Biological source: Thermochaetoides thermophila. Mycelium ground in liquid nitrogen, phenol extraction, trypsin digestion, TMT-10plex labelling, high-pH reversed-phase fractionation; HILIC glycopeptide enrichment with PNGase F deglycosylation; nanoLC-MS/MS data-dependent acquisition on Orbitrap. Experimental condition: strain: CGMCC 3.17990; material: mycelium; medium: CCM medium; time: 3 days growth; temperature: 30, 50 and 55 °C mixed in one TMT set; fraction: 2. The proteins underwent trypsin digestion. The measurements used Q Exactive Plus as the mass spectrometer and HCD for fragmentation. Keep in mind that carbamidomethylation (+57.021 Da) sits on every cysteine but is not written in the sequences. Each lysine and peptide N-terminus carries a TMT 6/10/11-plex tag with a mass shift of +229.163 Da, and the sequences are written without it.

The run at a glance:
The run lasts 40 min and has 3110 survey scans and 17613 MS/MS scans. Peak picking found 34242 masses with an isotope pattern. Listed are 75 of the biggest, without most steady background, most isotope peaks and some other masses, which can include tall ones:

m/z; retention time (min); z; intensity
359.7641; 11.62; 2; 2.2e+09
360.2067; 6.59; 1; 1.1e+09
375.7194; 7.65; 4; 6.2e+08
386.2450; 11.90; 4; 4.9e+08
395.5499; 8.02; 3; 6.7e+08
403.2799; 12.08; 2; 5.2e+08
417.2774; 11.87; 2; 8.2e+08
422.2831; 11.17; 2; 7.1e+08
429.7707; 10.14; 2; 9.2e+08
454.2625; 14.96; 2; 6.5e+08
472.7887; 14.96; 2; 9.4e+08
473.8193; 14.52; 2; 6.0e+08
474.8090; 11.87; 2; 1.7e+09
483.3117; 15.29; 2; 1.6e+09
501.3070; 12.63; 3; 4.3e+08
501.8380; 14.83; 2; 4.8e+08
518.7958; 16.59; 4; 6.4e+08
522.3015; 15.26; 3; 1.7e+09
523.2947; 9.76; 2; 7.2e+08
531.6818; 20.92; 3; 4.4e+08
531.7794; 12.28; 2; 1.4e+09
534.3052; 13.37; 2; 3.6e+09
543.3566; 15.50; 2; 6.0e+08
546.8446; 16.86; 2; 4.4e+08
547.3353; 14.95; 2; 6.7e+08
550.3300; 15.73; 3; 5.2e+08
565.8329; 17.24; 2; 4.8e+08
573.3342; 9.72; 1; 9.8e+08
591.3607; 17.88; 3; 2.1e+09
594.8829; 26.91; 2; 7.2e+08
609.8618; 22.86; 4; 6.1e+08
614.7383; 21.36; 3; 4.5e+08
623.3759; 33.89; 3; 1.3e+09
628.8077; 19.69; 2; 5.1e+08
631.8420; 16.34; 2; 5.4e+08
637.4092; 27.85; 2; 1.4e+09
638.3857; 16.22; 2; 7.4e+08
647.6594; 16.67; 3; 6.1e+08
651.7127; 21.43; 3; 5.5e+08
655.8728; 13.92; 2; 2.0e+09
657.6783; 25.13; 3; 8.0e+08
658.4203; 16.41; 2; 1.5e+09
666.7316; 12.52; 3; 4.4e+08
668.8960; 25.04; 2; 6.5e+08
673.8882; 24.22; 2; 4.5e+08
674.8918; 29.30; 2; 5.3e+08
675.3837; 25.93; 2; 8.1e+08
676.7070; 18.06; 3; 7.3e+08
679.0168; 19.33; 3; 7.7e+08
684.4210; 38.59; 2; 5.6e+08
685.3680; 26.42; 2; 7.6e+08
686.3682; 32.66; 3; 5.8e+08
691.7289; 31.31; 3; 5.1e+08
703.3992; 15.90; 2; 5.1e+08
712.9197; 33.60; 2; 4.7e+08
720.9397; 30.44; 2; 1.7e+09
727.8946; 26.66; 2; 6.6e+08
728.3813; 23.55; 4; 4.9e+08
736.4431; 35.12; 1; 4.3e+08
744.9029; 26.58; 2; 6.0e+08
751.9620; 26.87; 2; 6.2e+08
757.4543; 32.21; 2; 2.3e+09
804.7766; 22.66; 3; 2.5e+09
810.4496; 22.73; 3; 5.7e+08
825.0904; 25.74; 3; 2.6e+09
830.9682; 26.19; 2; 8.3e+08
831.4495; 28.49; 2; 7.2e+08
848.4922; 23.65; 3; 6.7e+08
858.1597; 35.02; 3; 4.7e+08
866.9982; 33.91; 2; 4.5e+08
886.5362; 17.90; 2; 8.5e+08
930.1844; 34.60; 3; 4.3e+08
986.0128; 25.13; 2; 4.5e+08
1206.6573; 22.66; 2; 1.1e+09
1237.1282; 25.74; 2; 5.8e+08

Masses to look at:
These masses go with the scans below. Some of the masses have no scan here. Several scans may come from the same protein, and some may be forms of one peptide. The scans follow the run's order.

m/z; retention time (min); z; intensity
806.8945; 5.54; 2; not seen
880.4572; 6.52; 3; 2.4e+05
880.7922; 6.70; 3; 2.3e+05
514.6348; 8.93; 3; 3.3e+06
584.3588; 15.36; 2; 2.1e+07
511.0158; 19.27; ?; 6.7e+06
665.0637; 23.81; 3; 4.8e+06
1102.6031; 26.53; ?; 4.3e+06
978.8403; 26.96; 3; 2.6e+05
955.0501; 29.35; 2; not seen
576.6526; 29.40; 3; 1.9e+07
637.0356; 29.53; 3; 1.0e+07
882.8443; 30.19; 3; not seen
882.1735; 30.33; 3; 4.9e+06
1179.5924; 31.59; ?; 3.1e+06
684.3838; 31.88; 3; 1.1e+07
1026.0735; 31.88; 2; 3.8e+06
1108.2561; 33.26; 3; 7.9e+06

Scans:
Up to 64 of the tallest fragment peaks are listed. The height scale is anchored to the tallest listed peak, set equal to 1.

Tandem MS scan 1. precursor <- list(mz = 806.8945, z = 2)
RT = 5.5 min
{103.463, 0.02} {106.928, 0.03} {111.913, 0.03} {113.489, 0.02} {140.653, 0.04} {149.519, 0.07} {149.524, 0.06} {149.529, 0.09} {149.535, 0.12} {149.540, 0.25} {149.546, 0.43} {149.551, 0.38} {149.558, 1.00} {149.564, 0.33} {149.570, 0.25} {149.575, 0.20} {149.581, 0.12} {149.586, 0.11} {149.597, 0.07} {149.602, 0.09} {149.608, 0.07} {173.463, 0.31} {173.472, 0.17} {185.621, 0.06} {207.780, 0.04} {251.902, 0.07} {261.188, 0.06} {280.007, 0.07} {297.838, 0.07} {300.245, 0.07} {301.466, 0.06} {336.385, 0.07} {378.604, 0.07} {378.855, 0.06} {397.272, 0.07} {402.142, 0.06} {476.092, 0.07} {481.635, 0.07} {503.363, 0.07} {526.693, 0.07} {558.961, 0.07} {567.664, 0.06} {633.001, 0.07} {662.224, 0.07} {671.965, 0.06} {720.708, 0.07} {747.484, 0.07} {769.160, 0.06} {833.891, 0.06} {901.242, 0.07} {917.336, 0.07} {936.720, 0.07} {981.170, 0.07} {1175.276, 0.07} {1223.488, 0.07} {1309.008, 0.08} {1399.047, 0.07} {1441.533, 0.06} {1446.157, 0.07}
Plausible peptides: unidentified

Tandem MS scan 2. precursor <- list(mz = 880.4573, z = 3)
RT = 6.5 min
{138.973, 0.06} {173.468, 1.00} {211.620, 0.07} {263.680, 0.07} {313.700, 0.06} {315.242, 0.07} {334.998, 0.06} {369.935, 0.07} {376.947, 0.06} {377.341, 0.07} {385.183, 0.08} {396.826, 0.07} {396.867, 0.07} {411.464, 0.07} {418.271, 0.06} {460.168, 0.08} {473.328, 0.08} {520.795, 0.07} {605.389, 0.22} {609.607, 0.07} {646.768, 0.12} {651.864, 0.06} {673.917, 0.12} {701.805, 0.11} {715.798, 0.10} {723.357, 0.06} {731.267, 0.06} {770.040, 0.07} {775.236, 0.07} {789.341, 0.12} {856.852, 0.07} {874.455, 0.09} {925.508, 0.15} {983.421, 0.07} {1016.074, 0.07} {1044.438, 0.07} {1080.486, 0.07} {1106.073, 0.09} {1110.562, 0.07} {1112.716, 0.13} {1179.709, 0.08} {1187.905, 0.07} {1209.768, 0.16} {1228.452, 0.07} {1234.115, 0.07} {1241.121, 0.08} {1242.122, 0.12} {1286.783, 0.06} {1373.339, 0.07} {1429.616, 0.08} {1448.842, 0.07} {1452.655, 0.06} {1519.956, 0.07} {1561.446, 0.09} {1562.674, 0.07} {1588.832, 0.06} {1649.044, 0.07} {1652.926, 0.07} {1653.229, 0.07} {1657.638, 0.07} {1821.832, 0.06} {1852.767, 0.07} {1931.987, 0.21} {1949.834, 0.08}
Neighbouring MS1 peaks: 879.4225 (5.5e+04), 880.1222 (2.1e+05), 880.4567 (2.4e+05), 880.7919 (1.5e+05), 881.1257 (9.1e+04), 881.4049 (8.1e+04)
Plausible peptides:
1. AEEDDGHGHDHPPGQKPK selected as M+1 | very likely, 90%
Ion assignments:
mz,ion
473.328,y2
1112.716,y6
1209.768,y7
605.389,y7 2+
673.917,y8 2+
925.508,y13 2+
789.341,b5
983.421,b7
646.768,b10 2+
874.455,p-NH3 3+

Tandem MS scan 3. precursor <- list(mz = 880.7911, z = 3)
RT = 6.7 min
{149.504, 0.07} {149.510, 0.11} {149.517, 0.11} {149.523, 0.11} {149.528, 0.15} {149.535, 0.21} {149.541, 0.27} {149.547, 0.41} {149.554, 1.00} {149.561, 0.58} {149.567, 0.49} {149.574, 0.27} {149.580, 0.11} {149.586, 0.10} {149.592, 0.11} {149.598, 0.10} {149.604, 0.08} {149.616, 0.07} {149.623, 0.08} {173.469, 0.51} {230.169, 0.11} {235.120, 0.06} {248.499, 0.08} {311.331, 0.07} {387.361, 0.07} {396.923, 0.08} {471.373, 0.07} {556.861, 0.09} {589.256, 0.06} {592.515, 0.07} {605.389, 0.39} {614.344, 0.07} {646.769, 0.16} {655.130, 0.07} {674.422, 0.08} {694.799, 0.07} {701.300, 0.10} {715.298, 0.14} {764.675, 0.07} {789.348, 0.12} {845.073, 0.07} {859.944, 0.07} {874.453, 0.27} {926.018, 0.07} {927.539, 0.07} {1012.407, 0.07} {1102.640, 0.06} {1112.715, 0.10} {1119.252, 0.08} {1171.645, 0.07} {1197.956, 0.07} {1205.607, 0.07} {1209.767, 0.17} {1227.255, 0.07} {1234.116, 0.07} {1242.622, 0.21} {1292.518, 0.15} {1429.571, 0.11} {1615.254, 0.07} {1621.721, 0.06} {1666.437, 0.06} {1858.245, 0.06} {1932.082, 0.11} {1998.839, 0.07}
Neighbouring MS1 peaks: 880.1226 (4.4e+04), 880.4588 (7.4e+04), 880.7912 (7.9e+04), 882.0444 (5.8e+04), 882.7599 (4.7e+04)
Plausible peptides:
1. AEEDDGHGHDHPPGQKPK selected as M+2 | likely, 70%
Ion assignments:
mz,ion
1112.715,y6
556.861,y6 2+
1209.767,y7
605.389,y7 2+
789.348,b5
589.256,b9 2+
1292.518,b10
646.769,b10 2+
1429.571,b11
715.298,b11 2+
874.453,p-NH3 3+
230.169,intact tag

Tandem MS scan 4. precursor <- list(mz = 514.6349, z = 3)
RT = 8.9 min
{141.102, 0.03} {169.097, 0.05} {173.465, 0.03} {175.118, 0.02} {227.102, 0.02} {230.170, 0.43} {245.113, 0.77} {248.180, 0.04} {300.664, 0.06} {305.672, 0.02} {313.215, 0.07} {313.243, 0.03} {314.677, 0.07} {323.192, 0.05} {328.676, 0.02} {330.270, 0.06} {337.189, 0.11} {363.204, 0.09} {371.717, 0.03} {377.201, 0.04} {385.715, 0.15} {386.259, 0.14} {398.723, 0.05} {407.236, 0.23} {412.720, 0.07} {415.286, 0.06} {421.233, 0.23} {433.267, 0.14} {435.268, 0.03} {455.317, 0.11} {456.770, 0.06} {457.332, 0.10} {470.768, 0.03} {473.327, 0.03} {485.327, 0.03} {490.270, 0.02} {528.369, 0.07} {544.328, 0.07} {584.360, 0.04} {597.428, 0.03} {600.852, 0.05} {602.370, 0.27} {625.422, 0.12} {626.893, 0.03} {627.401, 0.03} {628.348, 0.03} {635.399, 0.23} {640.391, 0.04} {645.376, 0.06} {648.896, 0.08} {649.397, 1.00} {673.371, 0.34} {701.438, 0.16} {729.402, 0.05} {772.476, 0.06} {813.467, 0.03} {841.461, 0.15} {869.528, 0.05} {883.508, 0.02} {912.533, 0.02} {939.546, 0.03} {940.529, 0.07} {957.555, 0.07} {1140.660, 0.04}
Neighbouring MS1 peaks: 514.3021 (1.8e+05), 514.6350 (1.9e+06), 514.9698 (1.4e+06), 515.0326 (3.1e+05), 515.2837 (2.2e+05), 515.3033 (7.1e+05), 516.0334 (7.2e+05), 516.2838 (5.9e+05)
Plausible peptides: unidentified

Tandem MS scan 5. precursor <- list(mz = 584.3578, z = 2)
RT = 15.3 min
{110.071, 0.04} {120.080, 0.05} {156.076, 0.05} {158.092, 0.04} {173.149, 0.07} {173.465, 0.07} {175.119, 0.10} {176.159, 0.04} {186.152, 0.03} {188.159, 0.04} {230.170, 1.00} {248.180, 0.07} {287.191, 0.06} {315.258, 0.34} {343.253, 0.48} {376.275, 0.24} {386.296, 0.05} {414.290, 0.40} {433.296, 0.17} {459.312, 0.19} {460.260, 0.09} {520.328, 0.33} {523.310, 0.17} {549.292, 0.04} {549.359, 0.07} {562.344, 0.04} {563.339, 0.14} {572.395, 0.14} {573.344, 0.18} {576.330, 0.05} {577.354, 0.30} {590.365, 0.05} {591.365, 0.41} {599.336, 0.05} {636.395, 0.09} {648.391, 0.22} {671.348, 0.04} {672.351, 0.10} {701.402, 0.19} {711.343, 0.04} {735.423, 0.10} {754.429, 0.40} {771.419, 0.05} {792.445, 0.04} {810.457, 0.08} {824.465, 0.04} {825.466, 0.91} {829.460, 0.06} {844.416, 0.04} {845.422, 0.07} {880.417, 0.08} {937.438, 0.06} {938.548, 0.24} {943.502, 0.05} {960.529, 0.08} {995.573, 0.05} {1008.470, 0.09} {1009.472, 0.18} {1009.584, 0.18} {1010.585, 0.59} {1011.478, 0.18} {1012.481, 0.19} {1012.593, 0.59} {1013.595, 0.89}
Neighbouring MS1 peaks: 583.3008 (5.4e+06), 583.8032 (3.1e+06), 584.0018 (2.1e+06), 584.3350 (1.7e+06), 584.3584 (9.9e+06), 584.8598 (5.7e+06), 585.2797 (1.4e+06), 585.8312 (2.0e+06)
Plausible peptides:
1. IAYASGK | near certain, 99%
Ion assignments:
mz,ion
376.275,y1
433.296,y2
520.328,y3
591.365,y4
754.429,y5
825.466,y6
343.253,b1
414.290,b2
577.354,b3
648.391,b4
735.423,b5
792.445,b6
315.258,a1
386.296,a2
549.359,a3
230.170,intact tag

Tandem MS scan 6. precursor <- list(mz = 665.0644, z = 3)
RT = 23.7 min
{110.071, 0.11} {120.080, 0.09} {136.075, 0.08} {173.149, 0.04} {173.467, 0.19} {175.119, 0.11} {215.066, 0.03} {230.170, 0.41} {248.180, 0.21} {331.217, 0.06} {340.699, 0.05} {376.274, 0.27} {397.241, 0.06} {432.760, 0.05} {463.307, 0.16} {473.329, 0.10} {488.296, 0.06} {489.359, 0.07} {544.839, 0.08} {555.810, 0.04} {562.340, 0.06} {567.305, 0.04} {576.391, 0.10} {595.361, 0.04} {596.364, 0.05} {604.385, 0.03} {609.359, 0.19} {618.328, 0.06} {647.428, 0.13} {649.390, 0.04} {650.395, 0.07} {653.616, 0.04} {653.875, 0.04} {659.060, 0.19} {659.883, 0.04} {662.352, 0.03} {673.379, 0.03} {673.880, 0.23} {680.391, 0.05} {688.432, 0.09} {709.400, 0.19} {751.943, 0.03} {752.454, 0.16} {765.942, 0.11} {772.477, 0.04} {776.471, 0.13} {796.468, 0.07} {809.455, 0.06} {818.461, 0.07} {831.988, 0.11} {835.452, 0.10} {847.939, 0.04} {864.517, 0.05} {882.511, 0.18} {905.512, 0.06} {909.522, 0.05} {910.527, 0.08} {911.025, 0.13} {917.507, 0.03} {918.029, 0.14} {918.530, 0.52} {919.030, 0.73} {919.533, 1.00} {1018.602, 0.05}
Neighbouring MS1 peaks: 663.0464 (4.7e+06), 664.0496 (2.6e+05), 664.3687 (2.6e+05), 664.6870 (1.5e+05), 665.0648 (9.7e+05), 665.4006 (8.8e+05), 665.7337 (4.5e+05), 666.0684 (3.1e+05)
Plausible peptides:
1. TASEKLEEALSK | near certain, 99%
Ion assignments:
mz,ion
376.274,y1
463.307,y2
576.391,y3
647.428,y4
776.471,y5
905.512,y6
1018.602,y7
688.432,y8 2+
796.468,y10 2+
831.988,y11 2+
331.217,b1
618.328,b4
488.296,b5 2+
544.839,b6 2+
609.359,b7 2+
673.880,b8 2+
709.400,b9 2+
765.942,b10 2+
809.455,b11 2+
659.060,p-H2O 3+
230.170,intact tag

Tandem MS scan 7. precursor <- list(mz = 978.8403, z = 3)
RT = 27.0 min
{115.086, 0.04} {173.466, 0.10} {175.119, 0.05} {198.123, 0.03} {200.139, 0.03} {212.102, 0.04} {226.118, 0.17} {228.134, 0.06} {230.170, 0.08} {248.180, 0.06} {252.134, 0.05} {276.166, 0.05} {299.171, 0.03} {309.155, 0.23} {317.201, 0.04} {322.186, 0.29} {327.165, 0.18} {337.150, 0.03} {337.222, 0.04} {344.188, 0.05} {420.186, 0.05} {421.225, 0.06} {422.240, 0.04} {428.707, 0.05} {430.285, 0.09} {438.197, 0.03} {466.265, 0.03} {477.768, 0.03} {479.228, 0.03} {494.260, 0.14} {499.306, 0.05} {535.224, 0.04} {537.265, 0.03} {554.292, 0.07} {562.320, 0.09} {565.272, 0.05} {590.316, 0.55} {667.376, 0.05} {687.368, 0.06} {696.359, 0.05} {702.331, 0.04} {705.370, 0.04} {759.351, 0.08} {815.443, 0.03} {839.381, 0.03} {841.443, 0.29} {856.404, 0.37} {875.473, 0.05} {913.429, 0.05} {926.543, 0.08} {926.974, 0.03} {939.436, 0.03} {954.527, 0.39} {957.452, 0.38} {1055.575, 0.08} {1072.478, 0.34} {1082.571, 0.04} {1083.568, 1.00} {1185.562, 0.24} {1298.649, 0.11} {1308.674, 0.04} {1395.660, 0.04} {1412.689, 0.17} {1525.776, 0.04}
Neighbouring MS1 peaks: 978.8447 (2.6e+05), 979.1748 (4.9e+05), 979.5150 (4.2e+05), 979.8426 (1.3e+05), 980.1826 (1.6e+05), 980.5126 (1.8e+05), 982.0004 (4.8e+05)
Plausible peptides:
1. SLCPPGIEPQTINLIDTPGHQDFR | near certain, 99%
Ion assignments:
mz,ion
175.119,y1
322.186,y2
565.272,y4
702.331,y5
759.351,y6
856.404,y7
428.707,y7 2+
957.452,y8
479.228,y8 2+
1072.478,y9
1185.562,y10
1298.649,y11
1412.689,y12
1525.776,y13
317.201,b1
430.285,b2
590.316,b3
687.368,b4
841.443,b6
954.527,b7
1083.568,b8
1308.674,b10
420.186,y3-NH3
839.381,y7-NH3
939.436,y8-H2O
1395.660,y12-NH3
562.320,a3
1055.575,a8
198.123,internal-PQ-CO
200.139,internal-IN-CO
226.118,internal-PQ
228.134,internal-IN
252.134,internal-PPG
309.155,internal-PQT-H2O
327.165,internal-PQT
494.260,internal-PPGIE
535.224,internal-PGHQD
554.292,internal-PQTIN
667.376,internal-PQTINL
230.170,intact tag

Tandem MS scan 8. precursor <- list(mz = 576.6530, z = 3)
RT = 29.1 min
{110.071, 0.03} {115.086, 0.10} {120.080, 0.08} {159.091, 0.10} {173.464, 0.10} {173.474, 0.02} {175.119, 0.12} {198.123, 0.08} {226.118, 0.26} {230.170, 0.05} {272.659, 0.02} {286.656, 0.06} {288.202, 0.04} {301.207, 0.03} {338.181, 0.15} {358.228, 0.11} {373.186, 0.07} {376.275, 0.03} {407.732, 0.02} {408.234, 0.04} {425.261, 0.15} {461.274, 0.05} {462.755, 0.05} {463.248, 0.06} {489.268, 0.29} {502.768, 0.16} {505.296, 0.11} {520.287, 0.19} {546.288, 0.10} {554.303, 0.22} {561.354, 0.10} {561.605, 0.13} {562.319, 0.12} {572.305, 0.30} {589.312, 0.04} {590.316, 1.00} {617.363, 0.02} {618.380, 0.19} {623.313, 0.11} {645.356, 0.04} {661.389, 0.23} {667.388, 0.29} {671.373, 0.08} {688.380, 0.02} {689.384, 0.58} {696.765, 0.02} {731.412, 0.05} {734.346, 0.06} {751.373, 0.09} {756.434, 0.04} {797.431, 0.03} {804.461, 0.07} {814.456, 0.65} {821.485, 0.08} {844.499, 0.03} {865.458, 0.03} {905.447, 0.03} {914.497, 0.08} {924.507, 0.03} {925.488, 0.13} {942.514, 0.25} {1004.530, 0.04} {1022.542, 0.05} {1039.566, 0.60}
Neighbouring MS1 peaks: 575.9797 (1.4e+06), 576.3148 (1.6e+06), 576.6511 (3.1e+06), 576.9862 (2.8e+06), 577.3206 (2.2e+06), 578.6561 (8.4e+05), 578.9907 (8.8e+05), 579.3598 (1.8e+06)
Plausible peptides:
1. AGMTVPQFIEHLR | near certain, 99%
Ion assignments:
mz,ion
175.119,y1
288.202,y2
425.261,y3
554.303,y4
667.388,y5
814.456,y6
407.732,y6 2+
942.514,y7
1039.566,y8
520.287,y8 2+
301.207,b1
358.228,b2
489.268,b3
590.316,b4
689.384,b5
914.497,b7
408.234,y3-NH3
797.431,y6-NH3
924.507,y7-H2O
925.488,y7-NH3
462.755,y7-H2O 2+
463.248,y7-NH3 2+
1022.542,y8-NH3
572.305,b4-H2O
671.373,b5-H2O
461.274,a3
562.319,a4
661.389,a5
198.123,internal-PQ-CO
226.118,internal-PQ
373.186,internal-PQF
110.071,Imm-H
120.080,Imm-F
230.170,intact tag

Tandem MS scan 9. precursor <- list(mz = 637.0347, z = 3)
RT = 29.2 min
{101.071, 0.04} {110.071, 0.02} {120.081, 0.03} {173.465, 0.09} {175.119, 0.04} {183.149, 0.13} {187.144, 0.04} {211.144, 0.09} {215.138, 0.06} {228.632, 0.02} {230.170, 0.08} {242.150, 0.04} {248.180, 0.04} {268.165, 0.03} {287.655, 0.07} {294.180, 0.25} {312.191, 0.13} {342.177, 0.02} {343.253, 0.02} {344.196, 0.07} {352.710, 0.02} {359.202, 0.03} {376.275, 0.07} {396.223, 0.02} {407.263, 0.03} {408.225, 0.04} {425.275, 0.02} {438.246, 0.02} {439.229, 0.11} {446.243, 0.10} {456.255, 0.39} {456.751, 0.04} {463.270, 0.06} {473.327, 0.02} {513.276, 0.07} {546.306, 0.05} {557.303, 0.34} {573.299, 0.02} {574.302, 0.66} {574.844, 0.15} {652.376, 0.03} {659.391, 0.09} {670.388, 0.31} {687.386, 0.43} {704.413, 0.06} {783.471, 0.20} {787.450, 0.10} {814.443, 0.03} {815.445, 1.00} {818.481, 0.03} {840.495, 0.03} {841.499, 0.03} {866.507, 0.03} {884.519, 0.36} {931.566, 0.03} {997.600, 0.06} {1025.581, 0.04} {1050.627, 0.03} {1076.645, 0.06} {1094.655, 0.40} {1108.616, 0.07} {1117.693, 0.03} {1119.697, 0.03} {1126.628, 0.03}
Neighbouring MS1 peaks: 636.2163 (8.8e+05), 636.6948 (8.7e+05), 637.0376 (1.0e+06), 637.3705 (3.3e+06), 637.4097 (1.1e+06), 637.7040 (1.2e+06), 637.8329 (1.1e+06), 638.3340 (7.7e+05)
Plausible peptides:
1. SEQLQPLTLLTPPSR | near certain, 99%
Ion assignments:
mz,ion
175.119,y1
359.202,y3
456.255,y4
228.632,y4 2+
557.303,y5
670.388,y6
783.471,y7
884.519,y8
997.600,y9
1094.655,y10
446.243,b2
574.302,b3
687.386,b4
815.445,b5
1025.581,b7
1126.628,b8
342.177,y3-NH3
438.246,y4-H2O
439.229,y4-NH3
652.376,y6-H2O
866.507,y8-H2O
1076.645,y10-H2O
659.391,y12-H2O 2+
1108.616,b8-H2O
546.306,a3
787.450,a5
183.149,internal-PL-CO
187.144,internal-LT-CO
211.144,internal-PL
215.138,internal-LT
242.150,internal-QL
294.180,internal-PLT-H2O
312.191,internal-PLT
425.275,internal-PLTL
101.071,Imm-Q
230.170,intact tag

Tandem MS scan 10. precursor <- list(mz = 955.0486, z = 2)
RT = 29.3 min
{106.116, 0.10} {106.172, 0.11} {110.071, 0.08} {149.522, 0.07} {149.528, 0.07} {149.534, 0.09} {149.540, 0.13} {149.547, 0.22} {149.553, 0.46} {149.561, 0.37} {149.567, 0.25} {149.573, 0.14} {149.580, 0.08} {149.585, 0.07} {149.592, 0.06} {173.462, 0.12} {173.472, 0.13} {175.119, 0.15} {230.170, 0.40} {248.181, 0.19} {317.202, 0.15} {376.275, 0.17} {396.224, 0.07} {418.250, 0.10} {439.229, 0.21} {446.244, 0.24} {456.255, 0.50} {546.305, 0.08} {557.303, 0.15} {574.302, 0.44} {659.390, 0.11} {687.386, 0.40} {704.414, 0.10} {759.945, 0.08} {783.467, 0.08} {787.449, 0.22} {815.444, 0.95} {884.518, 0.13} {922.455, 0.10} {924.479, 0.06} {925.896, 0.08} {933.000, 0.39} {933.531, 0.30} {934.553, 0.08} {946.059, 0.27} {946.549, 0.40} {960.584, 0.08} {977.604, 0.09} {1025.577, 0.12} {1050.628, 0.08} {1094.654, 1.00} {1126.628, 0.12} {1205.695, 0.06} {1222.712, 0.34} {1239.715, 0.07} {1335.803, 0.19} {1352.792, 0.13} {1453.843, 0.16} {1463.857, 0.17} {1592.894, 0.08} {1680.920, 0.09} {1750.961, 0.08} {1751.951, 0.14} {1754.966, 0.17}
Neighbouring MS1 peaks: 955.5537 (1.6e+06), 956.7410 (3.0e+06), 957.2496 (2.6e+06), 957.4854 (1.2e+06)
Same neutral mass as scan 9, in a different charge state and at about the same time. Shared peaks include scan 9's b7, b8, y1, y4, y5, y7, y8 and y10.
Plausible peptides:
1. SEQLQPLTLLTPPSR | near certain, 99%
Ion assignments:
mz,ion
175.119,y1
456.255,y4
557.303,y5
783.467,y7
884.518,y8
1094.654,y10
1222.712,y11
1335.803,y12
1463.857,y13
1592.894,y14
317.202,b1
446.244,b2
574.302,b3
687.386,b4
815.444,b5
1025.577,b7
1126.628,b8
1239.715,b9
1352.792,b10
1453.843,b11
439.229,y4-NH3
1205.695,y11-NH3
659.390,y12-H2O 2+
418.250,a2
546.305,a3
787.449,a5
230.170,intact tag

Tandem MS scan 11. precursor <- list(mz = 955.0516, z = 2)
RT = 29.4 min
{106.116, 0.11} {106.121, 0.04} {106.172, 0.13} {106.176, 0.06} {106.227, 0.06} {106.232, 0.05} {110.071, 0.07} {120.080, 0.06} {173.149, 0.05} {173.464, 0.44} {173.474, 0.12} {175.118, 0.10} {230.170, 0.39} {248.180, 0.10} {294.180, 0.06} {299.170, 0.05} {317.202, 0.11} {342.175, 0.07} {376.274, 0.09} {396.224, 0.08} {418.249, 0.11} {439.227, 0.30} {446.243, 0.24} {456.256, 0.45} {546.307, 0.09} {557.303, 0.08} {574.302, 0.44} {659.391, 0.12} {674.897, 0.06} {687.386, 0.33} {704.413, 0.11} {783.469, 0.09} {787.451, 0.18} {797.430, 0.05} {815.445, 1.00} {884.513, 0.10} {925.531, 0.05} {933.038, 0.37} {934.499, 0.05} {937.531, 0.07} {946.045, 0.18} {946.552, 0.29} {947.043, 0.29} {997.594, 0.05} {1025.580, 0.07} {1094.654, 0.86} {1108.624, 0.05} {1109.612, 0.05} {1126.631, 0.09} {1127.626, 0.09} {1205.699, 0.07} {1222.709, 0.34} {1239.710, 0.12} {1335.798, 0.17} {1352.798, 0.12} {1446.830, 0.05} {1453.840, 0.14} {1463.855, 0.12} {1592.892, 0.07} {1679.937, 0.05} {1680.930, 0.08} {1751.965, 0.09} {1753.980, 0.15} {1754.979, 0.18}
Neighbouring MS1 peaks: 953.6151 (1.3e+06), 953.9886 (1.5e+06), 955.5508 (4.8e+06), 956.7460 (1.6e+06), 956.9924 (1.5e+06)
The same precursor as scan 10 and at about the same time. The peaks in common include that scan's y5, y7, y8, y10, y11, y12, y13 and y14.
Plausible peptides:
1. SEQLQPLTLLTPPSR | near certain, 99%
Ion assignments:
mz,ion
175.118,y1
456.256,y4
557.303,y5
783.469,y7
884.513,y8
997.594,y9
1094.654,y10
1222.709,y11
1335.798,y12
1463.855,y13
1592.892,y14
317.202,b1
446.243,b2
574.302,b3
687.386,b4
815.445,b5
1025.580,b7
1126.631,b8
1239.710,b9
1352.798,b10
1453.840,b11
342.175,y3-NH3
439.227,y4-NH3
659.391,y12-H2O 2+
1446.830,y13-NH3
797.430,b5-H2O
1108.624,b8-H2O
418.249,a2
546.307,a3
787.451,a5
946.045,p-H2O 2+
230.170,intact tag
946.552,p-H2O 2+ isotope
1127.626,b8 isotope

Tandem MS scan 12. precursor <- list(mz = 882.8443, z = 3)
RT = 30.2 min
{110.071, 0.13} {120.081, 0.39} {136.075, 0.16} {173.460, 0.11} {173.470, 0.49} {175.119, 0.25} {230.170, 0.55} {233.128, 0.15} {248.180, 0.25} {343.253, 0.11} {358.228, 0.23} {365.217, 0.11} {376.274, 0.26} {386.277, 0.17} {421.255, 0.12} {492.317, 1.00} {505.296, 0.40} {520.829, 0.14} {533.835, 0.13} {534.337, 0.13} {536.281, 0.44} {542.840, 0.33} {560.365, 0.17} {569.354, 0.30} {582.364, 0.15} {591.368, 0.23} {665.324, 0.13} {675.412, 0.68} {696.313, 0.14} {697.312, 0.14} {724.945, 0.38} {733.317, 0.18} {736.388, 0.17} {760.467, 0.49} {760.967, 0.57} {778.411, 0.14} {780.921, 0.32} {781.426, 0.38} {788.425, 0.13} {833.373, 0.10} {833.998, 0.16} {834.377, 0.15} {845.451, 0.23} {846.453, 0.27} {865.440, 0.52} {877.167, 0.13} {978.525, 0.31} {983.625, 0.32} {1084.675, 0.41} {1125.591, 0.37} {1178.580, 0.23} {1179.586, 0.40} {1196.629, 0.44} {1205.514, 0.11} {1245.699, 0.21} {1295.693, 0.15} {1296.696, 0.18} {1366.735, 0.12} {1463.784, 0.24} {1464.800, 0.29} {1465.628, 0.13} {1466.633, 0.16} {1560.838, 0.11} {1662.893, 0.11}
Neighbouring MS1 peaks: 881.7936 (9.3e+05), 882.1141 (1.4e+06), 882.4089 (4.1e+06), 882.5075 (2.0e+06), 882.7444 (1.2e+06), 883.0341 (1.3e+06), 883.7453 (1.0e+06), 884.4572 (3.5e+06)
Plausible peptides:
1. IKAPDTPPAVAFISIEPYTR selected as M+2 | near certain, 99%
Ion assignments:
mz,ion
175.119,y1
536.281,y4
665.324,y5
778.411,y6
865.440,y7
978.525,y8
1125.591,y9
1196.629,y10
1295.693,y11
1366.735,y12
1463.784,y13
1560.838,y14
780.921,y14 2+
343.253,b1
386.277,b3 2+
983.625,b5
492.317,b5 2+
1084.675,b6
542.840,b6 2+
591.368,b7 2+
675.412,b9 2+
724.945,b10 2+
760.467,b11 2+
833.998,b12 2+
533.835,b6-H2O 2+
582.364,b7-H2O 2+
365.217,internal-PPAV
120.081,Imm-F
136.075,Imm-Y
230.170,intact tag
534.337,b6-H2O 2+ isotope
760.967,b11 2+ isotope
781.426,y14 2+ isotope
1296.696,y11 isotope
1464.800,y13 isotope

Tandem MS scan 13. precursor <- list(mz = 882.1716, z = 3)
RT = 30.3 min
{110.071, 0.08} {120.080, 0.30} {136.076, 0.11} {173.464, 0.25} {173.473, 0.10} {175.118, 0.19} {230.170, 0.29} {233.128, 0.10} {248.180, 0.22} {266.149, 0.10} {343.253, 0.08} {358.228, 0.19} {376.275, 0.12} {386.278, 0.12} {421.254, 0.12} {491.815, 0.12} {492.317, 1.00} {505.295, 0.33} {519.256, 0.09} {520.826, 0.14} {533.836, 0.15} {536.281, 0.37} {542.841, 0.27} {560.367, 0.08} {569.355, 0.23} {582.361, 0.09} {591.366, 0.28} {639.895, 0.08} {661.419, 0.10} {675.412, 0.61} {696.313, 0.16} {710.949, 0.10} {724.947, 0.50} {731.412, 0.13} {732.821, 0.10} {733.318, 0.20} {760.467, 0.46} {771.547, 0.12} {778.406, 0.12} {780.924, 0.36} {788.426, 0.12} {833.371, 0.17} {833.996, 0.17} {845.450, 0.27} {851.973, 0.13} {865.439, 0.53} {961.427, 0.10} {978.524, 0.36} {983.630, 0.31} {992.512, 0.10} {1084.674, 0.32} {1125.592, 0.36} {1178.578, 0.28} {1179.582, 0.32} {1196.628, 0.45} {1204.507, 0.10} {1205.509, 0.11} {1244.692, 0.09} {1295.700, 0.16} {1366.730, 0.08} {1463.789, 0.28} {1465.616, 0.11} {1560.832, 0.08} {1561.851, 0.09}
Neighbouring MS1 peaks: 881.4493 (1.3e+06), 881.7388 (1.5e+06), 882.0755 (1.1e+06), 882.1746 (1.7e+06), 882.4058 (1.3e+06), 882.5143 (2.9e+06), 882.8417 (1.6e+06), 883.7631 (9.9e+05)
Plausible peptides:
1. IKAPDTPPAVAFISIEPYTR | near certain, 99%
Ion assignments:
mz,ion
175.118,y1
536.281,y4
778.406,y6
865.439,y7
978.524,y8
1125.592,y9
1196.628,y10
1295.700,y11
1366.730,y12
1463.789,y13
1560.832,y14
780.924,y14 2+
343.253,b1
771.547,b3
386.278,b3 2+
983.630,b5
492.317,b5 2+
1084.674,b6
542.841,b6 2+
591.366,b7 2+
639.895,b8 2+
675.412,b9 2+
724.947,b10 2+
760.467,b11 2+
833.996,b12 2+
519.256,y4-NH3
533.836,b6-H2O 2+
582.361,b7-H2O 2+
266.149,internal-PPA
120.080,Imm-F
136.076,Imm-Y
230.170,intact tag
Further peaks fit a co-eluting peptide: QFPWGFADPYNEQHCDFVR (3+), giving y3 421.254, b2 505.295, y5 696.313, b4 788.426, y6 833.371, b5 845.450, y7 961.427, b6 992.512, b8 1178.578, y9 1204.507

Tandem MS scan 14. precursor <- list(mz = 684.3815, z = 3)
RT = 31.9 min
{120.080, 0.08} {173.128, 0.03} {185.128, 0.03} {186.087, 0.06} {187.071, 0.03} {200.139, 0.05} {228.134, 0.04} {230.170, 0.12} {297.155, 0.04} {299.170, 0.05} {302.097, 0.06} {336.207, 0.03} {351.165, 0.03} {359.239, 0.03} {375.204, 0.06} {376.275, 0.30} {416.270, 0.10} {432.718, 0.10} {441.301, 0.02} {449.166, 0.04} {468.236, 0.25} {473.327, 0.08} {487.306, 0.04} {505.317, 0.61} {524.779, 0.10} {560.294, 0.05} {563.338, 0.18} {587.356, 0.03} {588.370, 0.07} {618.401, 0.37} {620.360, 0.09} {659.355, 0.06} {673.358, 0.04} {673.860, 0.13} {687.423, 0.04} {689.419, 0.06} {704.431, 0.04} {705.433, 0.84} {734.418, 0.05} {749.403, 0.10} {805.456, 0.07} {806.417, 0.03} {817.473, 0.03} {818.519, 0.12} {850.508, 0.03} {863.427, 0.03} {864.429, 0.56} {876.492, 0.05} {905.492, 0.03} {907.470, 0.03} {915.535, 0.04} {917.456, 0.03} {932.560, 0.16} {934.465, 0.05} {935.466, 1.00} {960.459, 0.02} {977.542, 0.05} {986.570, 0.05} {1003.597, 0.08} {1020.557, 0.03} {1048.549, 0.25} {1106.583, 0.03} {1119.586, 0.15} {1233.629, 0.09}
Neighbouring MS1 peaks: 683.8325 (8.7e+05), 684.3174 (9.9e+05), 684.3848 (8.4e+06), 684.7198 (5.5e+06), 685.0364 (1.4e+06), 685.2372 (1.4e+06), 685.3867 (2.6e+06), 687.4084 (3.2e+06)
Plausible peptides:
1. SVFGEDALANLSIEK | near certain, 99%
Ion assignments:
mz,ion
376.275,y1
505.317,y2
618.401,y3
705.433,y4
818.519,y5
932.560,y6
1003.597,y7
416.270,b2
563.338,b3
620.360,b4
749.403,b5
864.429,b6
935.466,b7
1048.549,b8
1119.586,b9
1233.629,b10
487.306,y2-H2O
687.423,y4-H2O
915.535,y6-NH3
986.570,y7-NH3
917.456,b7-H2O
907.470,a7
1020.557,a8
185.128,internal-AL
186.087,internal-AN
187.071,internal-GE
200.139,internal-NL-CO
228.134,internal-NL
299.170,internal-LAN
302.097,internal-GED
449.166,internal-FGED
120.080,Imm-F
230.170,intact tag

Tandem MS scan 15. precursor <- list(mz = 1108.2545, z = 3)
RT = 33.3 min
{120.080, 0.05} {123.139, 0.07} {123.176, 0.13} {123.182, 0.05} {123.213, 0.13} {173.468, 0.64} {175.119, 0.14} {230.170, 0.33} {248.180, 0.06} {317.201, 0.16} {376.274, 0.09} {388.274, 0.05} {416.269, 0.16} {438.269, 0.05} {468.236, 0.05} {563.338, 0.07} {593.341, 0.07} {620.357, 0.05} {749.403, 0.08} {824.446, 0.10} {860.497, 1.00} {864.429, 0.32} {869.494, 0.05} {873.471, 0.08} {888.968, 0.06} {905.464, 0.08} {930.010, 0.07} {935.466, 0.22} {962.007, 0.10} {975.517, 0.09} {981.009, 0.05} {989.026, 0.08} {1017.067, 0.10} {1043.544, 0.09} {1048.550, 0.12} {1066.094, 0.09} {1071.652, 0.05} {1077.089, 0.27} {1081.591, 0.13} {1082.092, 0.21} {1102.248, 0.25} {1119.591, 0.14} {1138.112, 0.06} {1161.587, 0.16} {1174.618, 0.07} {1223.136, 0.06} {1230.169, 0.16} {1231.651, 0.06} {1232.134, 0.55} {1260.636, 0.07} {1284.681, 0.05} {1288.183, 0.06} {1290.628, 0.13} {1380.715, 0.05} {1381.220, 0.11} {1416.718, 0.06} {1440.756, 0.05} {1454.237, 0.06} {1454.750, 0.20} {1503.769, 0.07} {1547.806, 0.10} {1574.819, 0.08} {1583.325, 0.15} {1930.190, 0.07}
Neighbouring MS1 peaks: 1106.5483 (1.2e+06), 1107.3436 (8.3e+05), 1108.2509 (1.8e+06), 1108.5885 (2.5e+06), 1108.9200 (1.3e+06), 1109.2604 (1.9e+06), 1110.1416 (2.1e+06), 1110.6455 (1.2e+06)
Compared with scan 14, the neutral mass is about 1271.62 Da heavier. Shared peaks include that scan's b2, b3, b4, b5, b6, b7, b8 and b9.
Plausible peptides:
1. SVFGEDALANLSIEKEGEDGPITGFLR | near certain, 99%
Ion assignments:
mz,ion
175.119,y1
593.341,y5
860.497,y8
975.517,y9
1161.587,y11
1290.628,y12
824.446,y13 2+
888.968,y14 2+
989.026,y16 2+
1138.112,y19 2+
1230.169,y21 2+
1380.715,y24 2+
1454.237,y25 2+
1503.769,y26 2+
317.201,b1
416.269,b2
563.338,b3
620.357,b4
749.403,b5
864.429,b6
935.466,b7
1048.550,b8
1119.591,b9
1017.067,b15 2+
1081.591,b16 2+
1174.618,b18 2+
1232.134,b19 2+
1260.636,b20 2+
1574.819,b26 2+
1416.718,b12-NH3
1223.136,b19-H2O 2+
388.274,a2
1102.248,p-H2O 3+
120.080,Imm-F
230.170,intact tag
1082.092,b16 2+ isotope
1381.220,y24 2+ isotope
1454.750,y25 2+ isotope

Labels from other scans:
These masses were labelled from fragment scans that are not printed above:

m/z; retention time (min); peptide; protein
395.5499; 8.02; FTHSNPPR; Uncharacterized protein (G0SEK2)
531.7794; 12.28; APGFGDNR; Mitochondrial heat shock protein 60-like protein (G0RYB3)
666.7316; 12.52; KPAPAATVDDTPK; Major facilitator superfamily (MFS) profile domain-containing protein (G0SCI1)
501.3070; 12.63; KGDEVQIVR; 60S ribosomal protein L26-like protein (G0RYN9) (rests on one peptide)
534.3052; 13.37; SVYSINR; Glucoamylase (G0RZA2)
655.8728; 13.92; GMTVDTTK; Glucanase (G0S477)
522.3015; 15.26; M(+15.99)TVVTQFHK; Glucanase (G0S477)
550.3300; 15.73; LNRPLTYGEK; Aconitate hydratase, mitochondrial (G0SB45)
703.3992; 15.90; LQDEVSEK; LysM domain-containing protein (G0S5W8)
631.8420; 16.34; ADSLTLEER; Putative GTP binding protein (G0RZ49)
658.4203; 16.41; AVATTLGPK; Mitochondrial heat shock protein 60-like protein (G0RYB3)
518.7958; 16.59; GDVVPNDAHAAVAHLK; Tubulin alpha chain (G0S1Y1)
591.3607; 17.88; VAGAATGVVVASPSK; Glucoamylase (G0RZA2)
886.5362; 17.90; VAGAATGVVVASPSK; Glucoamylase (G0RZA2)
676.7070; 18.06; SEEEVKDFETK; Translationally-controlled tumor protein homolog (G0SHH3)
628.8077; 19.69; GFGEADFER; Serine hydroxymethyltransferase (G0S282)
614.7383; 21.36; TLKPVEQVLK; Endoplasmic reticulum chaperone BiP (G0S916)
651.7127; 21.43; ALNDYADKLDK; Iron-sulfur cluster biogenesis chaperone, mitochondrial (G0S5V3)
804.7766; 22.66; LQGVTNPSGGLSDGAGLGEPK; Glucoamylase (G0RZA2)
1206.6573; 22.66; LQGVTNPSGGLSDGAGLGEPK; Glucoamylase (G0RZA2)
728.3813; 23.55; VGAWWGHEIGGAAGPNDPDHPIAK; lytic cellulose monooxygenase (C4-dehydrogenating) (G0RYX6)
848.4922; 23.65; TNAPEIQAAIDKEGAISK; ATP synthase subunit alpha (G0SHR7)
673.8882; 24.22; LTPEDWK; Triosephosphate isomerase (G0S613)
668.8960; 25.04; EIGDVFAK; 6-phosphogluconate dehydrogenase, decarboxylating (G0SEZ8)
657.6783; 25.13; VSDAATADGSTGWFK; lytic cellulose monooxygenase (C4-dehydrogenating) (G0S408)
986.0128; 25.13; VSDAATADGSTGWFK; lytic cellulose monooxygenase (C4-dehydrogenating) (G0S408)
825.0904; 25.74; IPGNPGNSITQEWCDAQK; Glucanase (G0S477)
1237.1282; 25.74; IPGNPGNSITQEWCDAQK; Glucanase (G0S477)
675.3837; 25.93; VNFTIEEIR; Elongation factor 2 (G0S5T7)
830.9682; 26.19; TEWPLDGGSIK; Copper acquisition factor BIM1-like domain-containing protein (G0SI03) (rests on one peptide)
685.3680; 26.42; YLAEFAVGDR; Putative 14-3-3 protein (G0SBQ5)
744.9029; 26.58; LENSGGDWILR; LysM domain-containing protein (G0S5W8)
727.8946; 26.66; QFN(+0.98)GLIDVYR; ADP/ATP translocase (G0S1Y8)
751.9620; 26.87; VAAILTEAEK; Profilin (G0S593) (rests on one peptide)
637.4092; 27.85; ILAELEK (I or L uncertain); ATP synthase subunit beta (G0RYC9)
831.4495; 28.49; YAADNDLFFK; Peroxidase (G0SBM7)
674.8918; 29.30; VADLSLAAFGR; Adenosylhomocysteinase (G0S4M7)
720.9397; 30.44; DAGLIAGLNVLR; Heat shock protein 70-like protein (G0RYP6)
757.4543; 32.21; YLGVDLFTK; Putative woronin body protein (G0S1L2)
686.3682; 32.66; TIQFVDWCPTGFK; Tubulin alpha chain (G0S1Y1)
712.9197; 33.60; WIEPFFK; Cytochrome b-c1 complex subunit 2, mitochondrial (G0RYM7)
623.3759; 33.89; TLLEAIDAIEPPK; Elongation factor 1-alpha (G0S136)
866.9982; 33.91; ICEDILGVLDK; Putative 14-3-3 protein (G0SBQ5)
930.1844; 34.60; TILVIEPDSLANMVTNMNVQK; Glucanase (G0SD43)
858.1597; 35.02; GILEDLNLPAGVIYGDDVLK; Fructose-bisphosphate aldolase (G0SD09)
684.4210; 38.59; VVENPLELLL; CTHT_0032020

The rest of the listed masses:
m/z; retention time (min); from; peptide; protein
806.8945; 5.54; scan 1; not assigned; -
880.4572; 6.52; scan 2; AEEDDGHGHDHPPGQKPK selected as M+1; Translocation protein SEC62 (G0S8L3)
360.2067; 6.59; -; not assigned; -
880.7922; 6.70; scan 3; AEEDDGHGHDHPPGQKPK selected as M+2 (uncertain); Translocation protein SEC62 (G0S8L3), if the peptide is right
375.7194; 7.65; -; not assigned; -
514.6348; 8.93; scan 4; not assigned; -
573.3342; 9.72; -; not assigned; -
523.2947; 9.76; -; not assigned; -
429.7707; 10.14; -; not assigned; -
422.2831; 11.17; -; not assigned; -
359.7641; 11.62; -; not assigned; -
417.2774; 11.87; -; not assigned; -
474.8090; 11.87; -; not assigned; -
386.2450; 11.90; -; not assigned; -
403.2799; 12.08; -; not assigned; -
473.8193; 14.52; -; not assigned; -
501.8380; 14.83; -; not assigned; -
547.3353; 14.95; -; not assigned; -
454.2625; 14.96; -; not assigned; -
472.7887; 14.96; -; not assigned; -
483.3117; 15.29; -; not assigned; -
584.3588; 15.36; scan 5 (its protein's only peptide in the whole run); IAYASGK; Putative actin cortical patch component protein (G0S9J1) (rests on one peptide)
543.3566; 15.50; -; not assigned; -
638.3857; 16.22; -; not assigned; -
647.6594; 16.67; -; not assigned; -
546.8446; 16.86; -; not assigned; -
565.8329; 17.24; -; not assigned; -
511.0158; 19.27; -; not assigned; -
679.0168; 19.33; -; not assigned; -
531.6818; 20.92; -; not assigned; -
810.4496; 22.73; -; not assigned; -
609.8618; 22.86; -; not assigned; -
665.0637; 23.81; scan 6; TASEKLEEALSK; Tr-type G domain-containing protein (G0S877)
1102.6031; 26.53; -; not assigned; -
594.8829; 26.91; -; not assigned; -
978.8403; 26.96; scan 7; SLCPPGIEPQTINLIDTPGHQDFR; Tr-type G domain-containing protein (G0S877)
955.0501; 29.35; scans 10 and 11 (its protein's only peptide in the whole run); SEQLQPLTLLTPPSR; Twinfilin (G0S3K3) (rests on one peptide)
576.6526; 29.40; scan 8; AGMTVPQFIEHLR; Translocation protein SEC62 (G0S8L3)
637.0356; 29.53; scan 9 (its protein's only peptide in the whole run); SEQLQPLTLLTPPSR; Twinfilin (G0S3K3) (rests on one peptide)
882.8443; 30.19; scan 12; IKAPDTPPAVAFISIEPYTR selected as M+2; Tr-type G domain-containing protein (G0S877)
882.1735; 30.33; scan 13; IKAPDTPPAVAFISIEPYTR; Tr-type G domain-containing protein (G0S877)
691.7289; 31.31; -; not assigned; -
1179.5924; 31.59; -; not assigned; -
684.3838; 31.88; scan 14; SVFGEDALANLSIEK; Coatomer subunit beta (G0S6G7)
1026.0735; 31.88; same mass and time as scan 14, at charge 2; SVFGEDALANLSIEK; Coatomer subunit beta (G0S6G7)
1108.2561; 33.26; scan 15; SVFGEDALANLSIEKEGEDGPITGFLR; Coatomer subunit beta (G0S6G7)
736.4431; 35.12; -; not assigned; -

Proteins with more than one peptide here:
- Scans 2 and 8: 2 peptides of Translocation protein SEC62 (CTHT_0038490, G0S8L3, Chaetomium thermophilum). These scans cover residues 54-66 and 226-243 of its 423 residues. Scan 3 may belong here too.
- Scans 6, 7, 12 and 13: 3 peptides of Tr-type G domain-containing protein (CTHT_0037850, G0S877, Chaetomium thermophilum). These scans cover residues 117-140 and 481-512 of its 870 residues.
- Scans 14 and 15: 2 peptides of Coatomer subunit beta (CTHT_0034860, G0S6G7, Chaetomium thermophilum). These scans cover residues 908-934 of its 959 residues.